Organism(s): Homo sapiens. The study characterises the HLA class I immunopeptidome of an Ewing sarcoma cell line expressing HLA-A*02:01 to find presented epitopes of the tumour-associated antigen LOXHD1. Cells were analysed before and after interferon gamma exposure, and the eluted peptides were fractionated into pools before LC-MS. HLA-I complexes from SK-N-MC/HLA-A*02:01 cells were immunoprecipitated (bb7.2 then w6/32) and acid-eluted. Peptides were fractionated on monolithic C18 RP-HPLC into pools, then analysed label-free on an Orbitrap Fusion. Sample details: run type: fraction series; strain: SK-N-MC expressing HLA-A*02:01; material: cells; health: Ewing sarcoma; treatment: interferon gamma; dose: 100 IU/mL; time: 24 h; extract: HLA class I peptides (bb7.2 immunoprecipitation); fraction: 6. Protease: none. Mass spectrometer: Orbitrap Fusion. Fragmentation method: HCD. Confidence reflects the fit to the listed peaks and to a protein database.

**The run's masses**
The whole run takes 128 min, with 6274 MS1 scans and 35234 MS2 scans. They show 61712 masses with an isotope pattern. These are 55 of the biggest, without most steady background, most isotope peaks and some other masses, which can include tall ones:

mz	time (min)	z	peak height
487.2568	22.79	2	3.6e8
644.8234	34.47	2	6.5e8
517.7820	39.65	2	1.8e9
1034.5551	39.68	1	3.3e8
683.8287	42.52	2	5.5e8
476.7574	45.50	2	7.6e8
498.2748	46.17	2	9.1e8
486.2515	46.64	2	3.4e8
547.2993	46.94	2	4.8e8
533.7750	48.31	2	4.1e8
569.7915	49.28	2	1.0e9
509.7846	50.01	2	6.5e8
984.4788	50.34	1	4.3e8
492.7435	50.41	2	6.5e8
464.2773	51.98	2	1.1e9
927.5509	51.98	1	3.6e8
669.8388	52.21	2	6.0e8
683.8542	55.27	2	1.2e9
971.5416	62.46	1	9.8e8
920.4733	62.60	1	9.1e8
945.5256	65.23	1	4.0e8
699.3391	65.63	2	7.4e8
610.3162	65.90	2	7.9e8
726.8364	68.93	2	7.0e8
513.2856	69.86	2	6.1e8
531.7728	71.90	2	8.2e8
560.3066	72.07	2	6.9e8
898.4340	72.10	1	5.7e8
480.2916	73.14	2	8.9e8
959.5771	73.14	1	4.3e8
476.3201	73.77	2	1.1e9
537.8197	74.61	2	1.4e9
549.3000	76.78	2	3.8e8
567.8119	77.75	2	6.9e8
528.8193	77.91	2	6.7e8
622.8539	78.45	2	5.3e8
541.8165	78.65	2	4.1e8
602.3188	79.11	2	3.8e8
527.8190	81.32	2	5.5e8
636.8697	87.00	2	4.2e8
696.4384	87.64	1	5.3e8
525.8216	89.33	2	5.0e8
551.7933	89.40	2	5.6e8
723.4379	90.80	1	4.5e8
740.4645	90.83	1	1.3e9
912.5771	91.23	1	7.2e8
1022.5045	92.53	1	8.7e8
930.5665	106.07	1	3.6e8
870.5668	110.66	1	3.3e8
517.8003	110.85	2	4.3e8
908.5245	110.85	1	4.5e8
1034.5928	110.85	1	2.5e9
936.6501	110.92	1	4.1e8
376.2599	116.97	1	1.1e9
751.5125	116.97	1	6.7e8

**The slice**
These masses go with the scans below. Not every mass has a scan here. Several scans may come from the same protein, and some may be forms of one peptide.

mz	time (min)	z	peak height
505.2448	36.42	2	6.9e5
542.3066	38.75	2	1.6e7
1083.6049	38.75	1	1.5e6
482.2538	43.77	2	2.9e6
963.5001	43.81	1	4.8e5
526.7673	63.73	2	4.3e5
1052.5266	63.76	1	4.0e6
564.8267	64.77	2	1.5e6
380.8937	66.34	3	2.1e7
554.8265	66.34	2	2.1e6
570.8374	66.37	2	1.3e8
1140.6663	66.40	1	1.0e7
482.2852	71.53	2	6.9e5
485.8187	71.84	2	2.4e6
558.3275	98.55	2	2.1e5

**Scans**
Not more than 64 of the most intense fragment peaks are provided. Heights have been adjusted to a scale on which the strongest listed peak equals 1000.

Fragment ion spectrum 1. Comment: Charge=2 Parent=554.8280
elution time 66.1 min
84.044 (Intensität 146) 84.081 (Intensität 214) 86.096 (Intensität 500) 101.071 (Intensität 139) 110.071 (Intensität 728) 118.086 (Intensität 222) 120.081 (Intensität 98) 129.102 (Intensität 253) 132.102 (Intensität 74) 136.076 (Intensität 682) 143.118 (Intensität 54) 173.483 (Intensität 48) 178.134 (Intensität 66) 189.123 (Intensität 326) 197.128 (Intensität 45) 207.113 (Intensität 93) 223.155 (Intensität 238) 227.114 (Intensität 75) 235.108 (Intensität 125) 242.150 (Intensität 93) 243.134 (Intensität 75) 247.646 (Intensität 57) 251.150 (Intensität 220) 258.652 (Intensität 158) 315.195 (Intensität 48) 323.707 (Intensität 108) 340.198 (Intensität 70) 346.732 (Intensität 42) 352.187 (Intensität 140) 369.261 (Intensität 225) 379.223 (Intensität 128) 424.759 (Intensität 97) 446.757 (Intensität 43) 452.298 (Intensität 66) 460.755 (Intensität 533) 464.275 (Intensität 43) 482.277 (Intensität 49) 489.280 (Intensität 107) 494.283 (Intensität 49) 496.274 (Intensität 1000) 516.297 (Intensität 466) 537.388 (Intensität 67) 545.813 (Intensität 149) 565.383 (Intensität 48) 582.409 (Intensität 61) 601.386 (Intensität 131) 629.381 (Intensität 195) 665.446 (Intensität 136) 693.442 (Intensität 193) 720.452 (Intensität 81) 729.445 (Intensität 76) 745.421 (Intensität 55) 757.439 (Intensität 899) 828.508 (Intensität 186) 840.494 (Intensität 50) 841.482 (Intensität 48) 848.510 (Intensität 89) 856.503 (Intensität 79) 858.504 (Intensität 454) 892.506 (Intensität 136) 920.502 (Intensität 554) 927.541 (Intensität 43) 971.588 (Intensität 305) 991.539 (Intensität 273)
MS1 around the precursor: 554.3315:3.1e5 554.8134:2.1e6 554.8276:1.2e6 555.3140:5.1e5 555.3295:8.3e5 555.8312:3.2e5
Peak assignments: y1 = 132.102, y7 = 858.504, y8 = 971.588, b2 = 251.150, b4 = 494.283, b4++ = 247.646, b6 = 720.452, b7 = 848.510, b7++ = 424.759, b8++ = 489.280, y2-H2O = 243.134, y7-H2O = 840.494, y7-NH3 = 841.482, a2 = 223.155, imm E-H2O = 84.044, imm L/I = 86.096, imm Q = 101.071, imm H = 110.071
Putative peptide: HISRLLQEL, weak, 50%; HLSRILQEL, weak, 50%
The sequence fits with Ile and with Leu.

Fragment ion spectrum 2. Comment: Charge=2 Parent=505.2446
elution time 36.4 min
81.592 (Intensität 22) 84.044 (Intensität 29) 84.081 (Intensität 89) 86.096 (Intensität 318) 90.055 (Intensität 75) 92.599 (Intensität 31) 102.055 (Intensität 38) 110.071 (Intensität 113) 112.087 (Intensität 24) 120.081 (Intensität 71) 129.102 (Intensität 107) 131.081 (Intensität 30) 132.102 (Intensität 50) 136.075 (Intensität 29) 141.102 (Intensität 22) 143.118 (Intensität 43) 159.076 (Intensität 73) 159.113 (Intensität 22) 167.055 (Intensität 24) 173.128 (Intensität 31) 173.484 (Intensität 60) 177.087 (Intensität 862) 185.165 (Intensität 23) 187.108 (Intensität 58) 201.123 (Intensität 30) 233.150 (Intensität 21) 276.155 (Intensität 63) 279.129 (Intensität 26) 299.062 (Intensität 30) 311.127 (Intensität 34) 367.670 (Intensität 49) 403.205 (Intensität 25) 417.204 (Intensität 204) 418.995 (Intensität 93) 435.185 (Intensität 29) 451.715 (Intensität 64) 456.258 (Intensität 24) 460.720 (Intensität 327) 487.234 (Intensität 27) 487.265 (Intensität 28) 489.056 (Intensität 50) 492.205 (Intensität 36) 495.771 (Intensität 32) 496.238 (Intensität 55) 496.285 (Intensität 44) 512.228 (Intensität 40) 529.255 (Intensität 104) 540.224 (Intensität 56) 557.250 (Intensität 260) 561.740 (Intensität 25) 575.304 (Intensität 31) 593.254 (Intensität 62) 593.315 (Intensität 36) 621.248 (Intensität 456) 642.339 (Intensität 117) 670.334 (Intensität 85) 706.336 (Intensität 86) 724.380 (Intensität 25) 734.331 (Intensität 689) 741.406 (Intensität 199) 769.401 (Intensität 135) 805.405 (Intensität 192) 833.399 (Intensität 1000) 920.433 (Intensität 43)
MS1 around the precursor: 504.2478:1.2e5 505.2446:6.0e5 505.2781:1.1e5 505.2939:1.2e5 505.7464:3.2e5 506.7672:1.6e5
Peak assignments: y1 = 90.055, y2 = 177.087, y3 = 276.155, y6 = 575.304, b3 = 435.185, b4 = 492.205, b5 = 621.248, b5++ = 311.127, b6 = 734.331, b6++ = 367.670, b7 = 833.399, b7++ = 417.204, b8 = 920.433, b8++ = 460.720, y2-H2O = 159.076, b5-CH4SO = 557.250, b6-CH4SO = 670.334, b7-CH4SO = 769.401, b8-H2O++ = 451.715, a5 = 593.254, a6 = 706.336, a7 = 805.405, precursor-H2O++ = 496.238, int VS-CO = 159.113, int VS = 187.108, imm E-H2O = 84.044, imm L/I = 86.096, imm E = 102.055, imm R-NH3 = 112.087
Putative peptide: RM[Oxidation]MGEIVSA, weak, 55%; RMM[Oxidation]GEIVSA, weak, 45%
These differ only in where the modification sits.

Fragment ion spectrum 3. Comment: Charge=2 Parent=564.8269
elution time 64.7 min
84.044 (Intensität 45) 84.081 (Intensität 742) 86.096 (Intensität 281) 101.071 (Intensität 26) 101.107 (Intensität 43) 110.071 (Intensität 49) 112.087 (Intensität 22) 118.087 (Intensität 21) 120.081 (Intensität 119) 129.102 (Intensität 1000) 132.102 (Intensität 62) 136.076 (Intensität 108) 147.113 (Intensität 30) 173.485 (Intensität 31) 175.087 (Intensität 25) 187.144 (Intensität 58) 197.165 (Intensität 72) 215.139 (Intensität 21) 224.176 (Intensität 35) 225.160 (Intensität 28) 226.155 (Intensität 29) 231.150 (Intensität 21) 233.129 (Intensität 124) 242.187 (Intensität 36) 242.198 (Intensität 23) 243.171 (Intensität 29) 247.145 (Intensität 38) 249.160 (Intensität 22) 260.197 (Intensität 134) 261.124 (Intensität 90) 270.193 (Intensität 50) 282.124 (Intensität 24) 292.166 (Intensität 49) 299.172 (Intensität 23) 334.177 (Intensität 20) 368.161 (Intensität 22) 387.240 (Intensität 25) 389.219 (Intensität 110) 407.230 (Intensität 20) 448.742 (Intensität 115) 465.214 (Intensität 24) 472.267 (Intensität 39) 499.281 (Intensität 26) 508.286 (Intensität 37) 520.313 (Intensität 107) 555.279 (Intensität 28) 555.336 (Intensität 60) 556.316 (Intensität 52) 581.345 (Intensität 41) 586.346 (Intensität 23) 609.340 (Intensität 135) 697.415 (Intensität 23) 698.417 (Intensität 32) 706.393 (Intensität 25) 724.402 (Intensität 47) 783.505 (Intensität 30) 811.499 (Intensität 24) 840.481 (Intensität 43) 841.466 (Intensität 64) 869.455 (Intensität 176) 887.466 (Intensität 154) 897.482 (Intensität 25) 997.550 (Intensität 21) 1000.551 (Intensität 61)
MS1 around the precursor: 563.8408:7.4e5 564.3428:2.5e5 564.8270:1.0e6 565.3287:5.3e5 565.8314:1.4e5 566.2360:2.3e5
Peak assignments: y1 = 132.102, y2 = 260.197, y4 = 520.313, y6 = 724.402, y7 = 887.466, y8 = 1000.551, b2 = 242.187, b5 = 609.340, b6 = 706.393, b7 = 869.455, b8 = 997.550, b8++ = 499.281, y2-NH3 = 243.171, b2-H2O = 224.176, b2-NH3 = 225.160, b3-H2O = 387.240, a1 = 101.107, a5 = 581.345, a7 = 841.466, precursor-NH3++ = 556.316, int LYG = 334.177, int YGF = 368.161, int PYK = 389.219, int YGFP = 465.214, imm K-NH3 = 84.081, imm L/I = 86.096, imm F = 120.081, imm Y = 136.076
Putative peptide: KLYGFPYKI, very strong, 99%

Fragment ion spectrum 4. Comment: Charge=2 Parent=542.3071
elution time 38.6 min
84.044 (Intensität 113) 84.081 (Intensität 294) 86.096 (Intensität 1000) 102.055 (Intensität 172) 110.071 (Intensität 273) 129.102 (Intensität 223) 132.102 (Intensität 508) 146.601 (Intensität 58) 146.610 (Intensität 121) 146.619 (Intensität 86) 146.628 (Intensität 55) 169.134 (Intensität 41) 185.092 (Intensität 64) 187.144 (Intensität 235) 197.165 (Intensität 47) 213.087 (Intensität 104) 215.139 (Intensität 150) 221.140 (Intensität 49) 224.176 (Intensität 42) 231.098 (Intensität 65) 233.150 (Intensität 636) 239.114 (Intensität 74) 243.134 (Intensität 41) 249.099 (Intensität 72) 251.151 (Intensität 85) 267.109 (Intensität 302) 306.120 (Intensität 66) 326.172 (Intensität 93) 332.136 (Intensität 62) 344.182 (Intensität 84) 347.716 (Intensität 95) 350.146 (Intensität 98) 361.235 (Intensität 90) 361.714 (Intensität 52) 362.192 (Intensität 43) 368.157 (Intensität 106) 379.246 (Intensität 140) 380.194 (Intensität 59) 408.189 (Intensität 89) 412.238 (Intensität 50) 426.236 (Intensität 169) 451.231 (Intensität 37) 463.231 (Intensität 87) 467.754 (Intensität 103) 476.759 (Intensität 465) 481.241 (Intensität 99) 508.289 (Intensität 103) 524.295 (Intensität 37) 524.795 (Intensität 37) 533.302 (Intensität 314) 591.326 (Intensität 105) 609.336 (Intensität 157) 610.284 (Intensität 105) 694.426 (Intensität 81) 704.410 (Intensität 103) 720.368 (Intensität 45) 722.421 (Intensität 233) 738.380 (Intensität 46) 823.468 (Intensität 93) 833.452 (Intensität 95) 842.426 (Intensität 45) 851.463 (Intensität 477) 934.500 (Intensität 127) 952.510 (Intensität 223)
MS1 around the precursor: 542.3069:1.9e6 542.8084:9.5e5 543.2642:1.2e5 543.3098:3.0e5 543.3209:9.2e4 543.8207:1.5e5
Peak assignments: y1 = 132.102, y2 = 233.150, y3 = 362.192, y7 = 842.426, b3 = 379.246, b4 = 508.289, b5 = 609.336, b6 = 722.421, b6++ = 361.714, b7 = 851.463, b7++ = 426.236, b8 = 952.510, b8++ = 476.759, y2-H2O = 215.139, y3-H2O = 344.182, b2-H2O = 224.176, b3-H2O = 361.235, b5-H2O = 591.326, b6-H2O = 704.410, b7-H2O = 833.452, b8-H2O = 934.500, b8-H2O++ = 467.754, a6 = 694.426, a7 = 823.468, precursor-H2O++ = 533.302, int ET-H2O = 213.087, int ET = 231.098, int HE-CO = 239.114, int IE = 243.134, int HE-H2O = 249.099, int IH = 251.151, int HE = 267.109, int HET-H2O = 350.146, int HET = 368.157, int IHE = 380.194, int IHET = 481.241, imm E-H2O = 84.044, imm K-NH3 = 84.081, imm L/I = 86.096, imm E = 102.055, imm H = 110.071
Putative peptide: KIHETIETI, very strong, 99%

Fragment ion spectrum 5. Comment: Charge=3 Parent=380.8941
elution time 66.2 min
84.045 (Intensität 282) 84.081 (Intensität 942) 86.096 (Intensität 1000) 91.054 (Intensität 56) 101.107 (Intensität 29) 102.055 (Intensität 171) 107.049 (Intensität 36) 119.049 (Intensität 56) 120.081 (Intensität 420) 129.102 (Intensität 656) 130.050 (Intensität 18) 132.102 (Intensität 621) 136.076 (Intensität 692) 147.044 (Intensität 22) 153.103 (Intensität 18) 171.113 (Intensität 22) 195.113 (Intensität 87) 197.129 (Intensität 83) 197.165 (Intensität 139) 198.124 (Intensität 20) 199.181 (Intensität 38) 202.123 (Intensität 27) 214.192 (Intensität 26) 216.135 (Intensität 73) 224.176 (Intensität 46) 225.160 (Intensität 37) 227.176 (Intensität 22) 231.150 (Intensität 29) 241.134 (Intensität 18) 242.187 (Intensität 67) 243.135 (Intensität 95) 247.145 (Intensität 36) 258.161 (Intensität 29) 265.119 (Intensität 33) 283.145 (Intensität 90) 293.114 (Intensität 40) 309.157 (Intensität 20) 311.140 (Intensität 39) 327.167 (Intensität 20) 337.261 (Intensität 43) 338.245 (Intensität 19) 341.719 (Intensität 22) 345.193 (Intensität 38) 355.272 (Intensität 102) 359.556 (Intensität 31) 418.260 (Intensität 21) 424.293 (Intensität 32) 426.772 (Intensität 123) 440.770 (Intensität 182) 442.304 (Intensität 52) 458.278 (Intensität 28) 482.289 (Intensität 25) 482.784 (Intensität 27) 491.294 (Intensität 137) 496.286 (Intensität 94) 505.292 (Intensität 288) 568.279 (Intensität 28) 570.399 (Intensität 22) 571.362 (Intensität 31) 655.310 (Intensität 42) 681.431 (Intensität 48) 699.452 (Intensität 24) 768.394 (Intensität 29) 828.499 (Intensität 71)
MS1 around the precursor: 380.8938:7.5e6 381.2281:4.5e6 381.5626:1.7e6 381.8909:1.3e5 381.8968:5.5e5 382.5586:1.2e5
Peak assignments: y1 = 132.102, b2 = 242.187, b3 = 355.272, b4 = 442.304, b5 = 570.399, b7++ = 440.770, b8++ = 505.292, y2-H2O = 243.135, y6-H2O = 768.394, b2-H2O = 224.176, b2-NH3 = 225.160, b3-H2O = 337.261, b3-NH3 = 338.245, b4-H2O = 424.293, b6-H2O = 699.452, b8-H2O++ = 496.286, a1 = 101.107, a2 = 214.192, int SK-H2O = 198.124, int LL-CO = 199.181, int SK = 216.135, int LL = 227.176, int YE-CO = 265.119, int FY-CO = 283.145, int YE = 293.114, int FY = 311.140, int KFYE = 568.279, imm E-H2O = 84.045, imm K-NH3 = 84.081, imm L/I = 86.096, imm E = 102.055, imm F = 120.081, imm Y = 136.076
Putative peptide: KLLSKFYEL, very strong, 99%

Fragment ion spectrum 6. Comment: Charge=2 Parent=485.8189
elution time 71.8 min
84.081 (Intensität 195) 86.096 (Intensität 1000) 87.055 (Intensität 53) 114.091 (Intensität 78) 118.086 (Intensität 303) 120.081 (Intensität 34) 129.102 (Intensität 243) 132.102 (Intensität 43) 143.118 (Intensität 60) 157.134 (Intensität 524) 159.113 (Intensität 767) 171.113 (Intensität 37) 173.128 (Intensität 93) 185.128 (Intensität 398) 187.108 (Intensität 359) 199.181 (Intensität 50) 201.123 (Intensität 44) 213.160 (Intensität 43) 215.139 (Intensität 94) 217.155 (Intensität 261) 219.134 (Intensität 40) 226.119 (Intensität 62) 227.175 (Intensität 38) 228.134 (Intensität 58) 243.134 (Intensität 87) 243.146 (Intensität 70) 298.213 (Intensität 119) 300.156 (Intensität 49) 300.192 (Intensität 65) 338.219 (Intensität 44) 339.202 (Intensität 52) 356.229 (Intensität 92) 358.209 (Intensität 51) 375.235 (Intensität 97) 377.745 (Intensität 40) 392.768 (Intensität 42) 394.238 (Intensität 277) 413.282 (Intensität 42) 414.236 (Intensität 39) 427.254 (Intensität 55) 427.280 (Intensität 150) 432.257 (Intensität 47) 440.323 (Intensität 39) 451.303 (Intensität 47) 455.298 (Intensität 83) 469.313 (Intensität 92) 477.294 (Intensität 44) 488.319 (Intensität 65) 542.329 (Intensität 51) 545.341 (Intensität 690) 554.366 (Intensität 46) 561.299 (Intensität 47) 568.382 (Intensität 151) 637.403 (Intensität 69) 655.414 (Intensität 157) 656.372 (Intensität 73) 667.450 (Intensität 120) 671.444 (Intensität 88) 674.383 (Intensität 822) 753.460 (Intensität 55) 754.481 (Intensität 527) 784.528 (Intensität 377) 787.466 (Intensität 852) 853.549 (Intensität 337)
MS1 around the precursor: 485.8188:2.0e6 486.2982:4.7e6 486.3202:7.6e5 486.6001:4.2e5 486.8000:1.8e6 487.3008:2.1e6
Peak assignments: y1 = 118.086, y2 = 217.155, y6 = 671.444, y7 = 784.528, y7++ = 392.768, b2 = 187.108, b3 = 300.192, b4 = 414.236, b5 = 542.329, b6 = 655.414, b7 = 754.481, b7++ = 377.745, b8 = 853.549, b8++ = 427.280, y3-H2O = 298.213, b6-H2O = 637.403, a2 = 159.113, int VL = 213.160, int LN = 228.134, int NK = 243.146, int LNK = 356.229, int KLVV = 440.323, int VLNK = 455.298, int LNKL = 469.313, imm K-NH3 = 84.081, imm L/I = 86.096, imm N = 87.055
Putative peptide: SVLNKLVVV, very strong, 99%

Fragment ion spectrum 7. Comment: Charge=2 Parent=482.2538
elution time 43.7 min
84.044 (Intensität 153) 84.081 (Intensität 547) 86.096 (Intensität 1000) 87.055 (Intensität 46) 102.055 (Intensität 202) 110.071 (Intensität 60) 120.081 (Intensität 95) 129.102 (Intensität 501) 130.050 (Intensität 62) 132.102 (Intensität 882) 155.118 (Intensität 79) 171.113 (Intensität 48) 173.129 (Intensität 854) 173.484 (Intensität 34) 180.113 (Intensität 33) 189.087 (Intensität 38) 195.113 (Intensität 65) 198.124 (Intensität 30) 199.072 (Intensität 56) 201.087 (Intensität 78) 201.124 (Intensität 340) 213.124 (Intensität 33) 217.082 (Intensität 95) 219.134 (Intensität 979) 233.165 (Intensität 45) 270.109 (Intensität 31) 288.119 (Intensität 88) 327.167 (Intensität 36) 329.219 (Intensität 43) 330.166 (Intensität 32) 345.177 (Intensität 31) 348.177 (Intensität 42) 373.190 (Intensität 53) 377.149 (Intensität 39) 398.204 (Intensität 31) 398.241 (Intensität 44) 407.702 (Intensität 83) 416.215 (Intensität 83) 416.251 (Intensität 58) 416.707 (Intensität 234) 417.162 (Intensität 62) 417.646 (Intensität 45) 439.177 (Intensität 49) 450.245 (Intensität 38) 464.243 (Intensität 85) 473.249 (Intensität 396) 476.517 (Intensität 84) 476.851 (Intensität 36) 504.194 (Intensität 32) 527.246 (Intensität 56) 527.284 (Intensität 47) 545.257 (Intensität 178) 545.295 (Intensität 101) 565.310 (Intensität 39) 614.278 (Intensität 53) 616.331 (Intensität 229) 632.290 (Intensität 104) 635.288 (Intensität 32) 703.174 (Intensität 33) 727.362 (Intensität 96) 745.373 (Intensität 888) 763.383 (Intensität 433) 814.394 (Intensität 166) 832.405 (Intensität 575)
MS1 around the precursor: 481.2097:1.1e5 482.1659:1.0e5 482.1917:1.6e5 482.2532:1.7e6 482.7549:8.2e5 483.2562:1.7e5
Peak assignments: y1 = 132.102, y2 = 219.134, y3 = 348.177, y6 = 635.288, y7 = 763.383, b2 = 201.124, b3 = 329.219, b4 = 416.251, b5 = 545.295, b6 = 616.331, b7 = 745.373, b7++ = 373.190, b8 = 832.405, b8++ = 416.707, y3-H2O = 330.166, b4-H2O = 398.241, b5-H2O = 527.284, b7-H2O = 727.362, b8-H2O = 814.394, b8-H2O++ = 407.702, a2 = 173.129, precursor-H2O++ = 473.249, int SE-CO = 189.087, int SE-H2O = 199.072, int EA = 201.087, int SE = 217.082, int SEA-H2O = 270.109, int SEA = 288.119, int KSE-H2O = 327.167, int KSE = 345.177, int KSEA = 416.215, int SEAE = 417.162, imm E-H2O = 84.044, imm K-NH3 = 84.081, imm L/I = 86.096, imm E = 102.055
Putative peptide: SLKSEAESL, very strong, 99%

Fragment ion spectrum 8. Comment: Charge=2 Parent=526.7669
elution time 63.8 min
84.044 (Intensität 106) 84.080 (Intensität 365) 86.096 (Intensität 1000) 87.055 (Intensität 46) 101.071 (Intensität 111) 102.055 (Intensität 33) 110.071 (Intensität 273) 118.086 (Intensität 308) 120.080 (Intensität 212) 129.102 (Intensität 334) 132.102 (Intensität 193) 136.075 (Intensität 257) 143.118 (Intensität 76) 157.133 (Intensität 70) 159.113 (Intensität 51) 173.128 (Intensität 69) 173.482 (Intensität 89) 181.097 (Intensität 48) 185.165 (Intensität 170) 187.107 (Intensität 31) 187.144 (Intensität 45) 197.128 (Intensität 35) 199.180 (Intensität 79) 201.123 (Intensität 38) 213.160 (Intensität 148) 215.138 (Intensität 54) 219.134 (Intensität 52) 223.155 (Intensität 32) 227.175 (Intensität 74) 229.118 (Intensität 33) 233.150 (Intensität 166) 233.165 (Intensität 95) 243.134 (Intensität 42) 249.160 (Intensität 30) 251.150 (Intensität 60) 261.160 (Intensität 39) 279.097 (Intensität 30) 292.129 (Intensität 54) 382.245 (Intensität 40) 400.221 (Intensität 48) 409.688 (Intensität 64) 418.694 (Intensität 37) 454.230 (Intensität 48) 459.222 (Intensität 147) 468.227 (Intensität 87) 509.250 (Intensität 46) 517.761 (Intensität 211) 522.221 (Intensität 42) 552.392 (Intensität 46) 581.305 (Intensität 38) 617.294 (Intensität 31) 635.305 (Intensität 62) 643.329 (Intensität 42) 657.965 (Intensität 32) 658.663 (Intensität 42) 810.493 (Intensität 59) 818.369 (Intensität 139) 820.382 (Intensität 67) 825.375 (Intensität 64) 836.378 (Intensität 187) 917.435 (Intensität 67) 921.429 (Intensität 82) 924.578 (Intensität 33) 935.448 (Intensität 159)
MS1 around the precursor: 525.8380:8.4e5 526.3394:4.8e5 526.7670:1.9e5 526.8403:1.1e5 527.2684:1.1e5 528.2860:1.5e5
Peak assignments: y1 = 118.086, b2 = 213.160, b6 = 635.305, b8 = 836.378, b9 = 935.448, y4-H2O = 400.221, b6-H2O = 617.294, b8-H2O = 818.369, b9-H2O = 917.435, a2 = 185.165, precursor-H2O++ = 517.761, int SV-CO = 159.113, int SV = 187.107, int YD = 279.097, imm L/I = 86.096, imm N = 87.055, imm Y = 136.075
Putative peptide: VLYDGSNSVV, strong, 90%

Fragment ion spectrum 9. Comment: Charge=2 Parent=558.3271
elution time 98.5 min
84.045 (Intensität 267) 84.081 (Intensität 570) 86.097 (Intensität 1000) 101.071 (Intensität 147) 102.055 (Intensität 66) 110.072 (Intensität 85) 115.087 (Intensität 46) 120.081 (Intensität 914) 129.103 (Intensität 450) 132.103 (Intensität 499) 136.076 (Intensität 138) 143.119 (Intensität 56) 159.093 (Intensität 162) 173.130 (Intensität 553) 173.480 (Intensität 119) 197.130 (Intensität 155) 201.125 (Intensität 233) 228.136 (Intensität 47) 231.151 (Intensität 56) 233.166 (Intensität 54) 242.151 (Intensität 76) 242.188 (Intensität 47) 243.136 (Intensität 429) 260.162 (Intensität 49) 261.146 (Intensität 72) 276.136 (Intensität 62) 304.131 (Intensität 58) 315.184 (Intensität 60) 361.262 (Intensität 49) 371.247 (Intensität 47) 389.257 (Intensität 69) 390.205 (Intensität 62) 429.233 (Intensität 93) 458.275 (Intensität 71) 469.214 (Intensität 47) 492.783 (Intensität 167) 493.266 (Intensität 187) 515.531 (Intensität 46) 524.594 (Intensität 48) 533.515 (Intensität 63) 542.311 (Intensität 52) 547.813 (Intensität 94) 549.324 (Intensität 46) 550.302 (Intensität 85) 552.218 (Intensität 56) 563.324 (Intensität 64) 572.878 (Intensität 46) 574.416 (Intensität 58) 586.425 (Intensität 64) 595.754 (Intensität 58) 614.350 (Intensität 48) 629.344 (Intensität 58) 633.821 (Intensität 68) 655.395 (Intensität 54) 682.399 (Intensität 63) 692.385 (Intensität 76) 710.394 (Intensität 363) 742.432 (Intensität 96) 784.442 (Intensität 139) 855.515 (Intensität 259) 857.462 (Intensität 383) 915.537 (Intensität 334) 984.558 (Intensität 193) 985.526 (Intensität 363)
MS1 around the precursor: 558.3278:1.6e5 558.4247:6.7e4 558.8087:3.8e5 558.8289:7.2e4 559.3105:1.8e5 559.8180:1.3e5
Peak assignments: y1 = 132.103, y2 = 261.146, y7 = 915.537, y7++ = 458.275, b2 = 201.125, b5 = 629.344, b6 = 742.432, b7 = 855.515, b8 = 984.558, b8++ = 492.783, y2-H2O = 243.136, a2 = 173.130, precursor-H2O++ = 549.324, int IWKN = 542.311, imm E-H2O = 84.045, imm K-NH3 = 84.081, imm L/I = 86.097, imm E = 102.055, imm W = 159.093
Putative peptide: SIWKNLLEL, very strong, 98%

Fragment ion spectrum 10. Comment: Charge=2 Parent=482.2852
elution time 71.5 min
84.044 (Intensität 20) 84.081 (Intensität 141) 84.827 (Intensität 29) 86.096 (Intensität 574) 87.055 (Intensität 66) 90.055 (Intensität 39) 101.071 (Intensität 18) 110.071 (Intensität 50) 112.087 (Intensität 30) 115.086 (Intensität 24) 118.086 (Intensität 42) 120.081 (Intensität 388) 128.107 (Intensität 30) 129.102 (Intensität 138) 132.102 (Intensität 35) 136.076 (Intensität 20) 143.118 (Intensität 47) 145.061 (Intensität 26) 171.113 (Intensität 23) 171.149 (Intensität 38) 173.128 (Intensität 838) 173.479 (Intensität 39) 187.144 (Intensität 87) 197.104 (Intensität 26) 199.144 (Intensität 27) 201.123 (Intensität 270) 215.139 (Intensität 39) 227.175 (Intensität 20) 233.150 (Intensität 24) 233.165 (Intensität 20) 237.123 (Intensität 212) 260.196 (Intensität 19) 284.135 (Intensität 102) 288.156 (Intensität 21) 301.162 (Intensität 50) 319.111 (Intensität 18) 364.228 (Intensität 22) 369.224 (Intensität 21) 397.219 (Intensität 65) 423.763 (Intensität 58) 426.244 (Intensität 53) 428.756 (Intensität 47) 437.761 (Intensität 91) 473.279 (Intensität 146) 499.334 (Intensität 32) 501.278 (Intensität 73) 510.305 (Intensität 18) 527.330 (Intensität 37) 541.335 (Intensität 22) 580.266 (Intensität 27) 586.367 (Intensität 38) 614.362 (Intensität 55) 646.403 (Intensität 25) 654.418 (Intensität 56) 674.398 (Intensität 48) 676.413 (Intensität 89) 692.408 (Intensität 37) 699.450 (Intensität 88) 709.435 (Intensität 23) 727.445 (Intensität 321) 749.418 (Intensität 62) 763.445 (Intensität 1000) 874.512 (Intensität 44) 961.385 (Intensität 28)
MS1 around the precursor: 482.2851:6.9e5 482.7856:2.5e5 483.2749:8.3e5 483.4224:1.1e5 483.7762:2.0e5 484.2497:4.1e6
Peak assignments: y1 = 90.055, y2 = 237.123, y6 = 676.413, y7 = 763.445, b2 = 201.123, b3 = 288.156, b5 = 501.278, b6 = 614.362, b7 = 727.445, b7++ = 364.228, b8 = 874.512, b8++ = 437.761, b7-H2O = 709.435, b8-H2O++ = 428.756, a2 = 173.128, a6 = 586.367, a7 = 699.450, precursor-H2O++ = 473.279, int SG = 145.061, int LL = 227.175, int SGR = 301.162, imm L/I = 86.096, imm R-NH3 = 112.087, imm F = 120.081
Putative peptide: SLSGRLLFA, very strong, 99%

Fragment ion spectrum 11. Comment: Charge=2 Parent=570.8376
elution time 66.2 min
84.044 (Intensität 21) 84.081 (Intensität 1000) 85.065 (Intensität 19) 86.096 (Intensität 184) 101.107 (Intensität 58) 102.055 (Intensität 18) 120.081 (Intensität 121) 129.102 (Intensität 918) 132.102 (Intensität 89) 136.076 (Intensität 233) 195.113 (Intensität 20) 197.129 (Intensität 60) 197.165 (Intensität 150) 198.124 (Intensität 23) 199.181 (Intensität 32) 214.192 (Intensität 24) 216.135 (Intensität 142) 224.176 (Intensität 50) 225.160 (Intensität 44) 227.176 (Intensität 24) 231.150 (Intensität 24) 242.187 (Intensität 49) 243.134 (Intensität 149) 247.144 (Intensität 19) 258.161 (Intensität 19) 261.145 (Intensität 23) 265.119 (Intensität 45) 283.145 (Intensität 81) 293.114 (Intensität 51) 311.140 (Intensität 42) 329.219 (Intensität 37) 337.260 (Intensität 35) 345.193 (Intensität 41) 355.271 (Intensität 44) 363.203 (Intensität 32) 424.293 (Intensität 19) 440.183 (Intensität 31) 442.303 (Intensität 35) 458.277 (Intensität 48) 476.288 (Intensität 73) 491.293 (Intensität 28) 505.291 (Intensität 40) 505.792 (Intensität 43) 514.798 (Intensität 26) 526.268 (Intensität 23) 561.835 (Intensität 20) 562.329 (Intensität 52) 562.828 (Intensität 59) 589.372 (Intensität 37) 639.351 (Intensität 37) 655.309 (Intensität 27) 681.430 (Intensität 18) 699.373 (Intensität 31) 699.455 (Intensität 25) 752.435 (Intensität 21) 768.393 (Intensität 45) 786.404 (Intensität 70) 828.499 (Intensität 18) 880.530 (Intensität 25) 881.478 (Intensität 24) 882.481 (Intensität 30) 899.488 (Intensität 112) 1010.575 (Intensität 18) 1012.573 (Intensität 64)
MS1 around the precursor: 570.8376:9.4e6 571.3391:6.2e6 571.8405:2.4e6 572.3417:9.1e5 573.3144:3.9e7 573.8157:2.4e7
The same neutral mass as scan 5, in a different charge state and at about the same time. Shared peaks include scan 5's b2, b3, b4, b8++ and y1.
Peak assignments: y1 = 132.102, y2 = 261.145, y5 = 699.373, y6 = 786.404, y7 = 899.488, y8 = 1012.573, b2 = 242.187, b3 = 355.271, b4 = 442.303, b7 = 880.530, b8++ = 505.291, y2-H2O = 243.134, y6-H2O = 768.393, y7-H2O = 881.478, b2-H2O = 224.176, b2-NH3 = 225.160, b3-H2O = 337.260, b4-H2O = 424.293, b6-H2O = 699.455, a1 = 101.107, a2 = 214.192, precursor-H2O++ = 561.835, precursor-NH3++ = 562.329, int LSK = 329.219, int SKF-H2O = 345.193, int SKF = 363.203, int FYE = 440.183, int LSKF = 476.288, int SKFY = 526.268, imm E-H2O = 84.044, imm K-NH3 = 84.081, imm L/I = 86.096, imm E = 102.055, imm F = 120.081, imm Y = 136.076, b8++ M+1 = 505.792, precursor-NH3++ M+1 = 562.828
Putative peptide: KLLSKFYEL, very strong, 99%

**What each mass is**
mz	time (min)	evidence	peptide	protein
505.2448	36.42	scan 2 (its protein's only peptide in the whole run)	RM[Oxidation]MGEIVSA (site uncertain)	CCNF (rests on one peptide)
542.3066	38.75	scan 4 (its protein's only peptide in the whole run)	KIHETIETI	SMARCD1 (rests on one peptide)
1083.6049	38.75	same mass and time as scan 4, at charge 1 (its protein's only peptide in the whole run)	KIHETIETI	SMARCD1 (rests on one peptide)
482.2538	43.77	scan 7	SLKSEAESL	GNB5
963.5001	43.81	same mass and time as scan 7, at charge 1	SLKSEAESL	GNB5
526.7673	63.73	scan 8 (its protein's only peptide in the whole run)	VLYDGSNSVV	LRP1B (rests on one peptide)
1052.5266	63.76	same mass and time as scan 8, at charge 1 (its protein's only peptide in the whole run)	VLYDGSNSVV	LRP1B (rests on one peptide)
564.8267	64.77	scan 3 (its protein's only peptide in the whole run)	KLYGFPYKI	DYNC1LI1 (rests on one peptide)
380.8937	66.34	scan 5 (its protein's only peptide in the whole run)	KLLSKFYEL	USP48 (rests on one peptide)
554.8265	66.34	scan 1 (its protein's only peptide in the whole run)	HISRLLQEL (I or L uncertain)	DNHD1 (or a close relative) (rests on one peptide)
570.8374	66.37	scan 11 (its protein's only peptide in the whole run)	KLLSKFYEL	USP48 (rests on one peptide)
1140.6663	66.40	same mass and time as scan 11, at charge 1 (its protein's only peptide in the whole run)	KLLSKFYEL	USP48 (rests on one peptide)
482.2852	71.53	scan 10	SLSGRLLFA	GNB5 (or a close relative)
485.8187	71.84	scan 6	SVLNKLVVV	UGP2
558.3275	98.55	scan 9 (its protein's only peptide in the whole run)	SIWKNLLEL	THUMPD2 (rests on one peptide)

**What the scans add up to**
- Scans 7 and 10: 2 peptides of Guanine nucleotide-binding protein subunit beta-5 (GNB5, O14775). These scans cover residues 56-64 and 334-342 of its 395 residues. 1 of the peptides could also come from a close relative.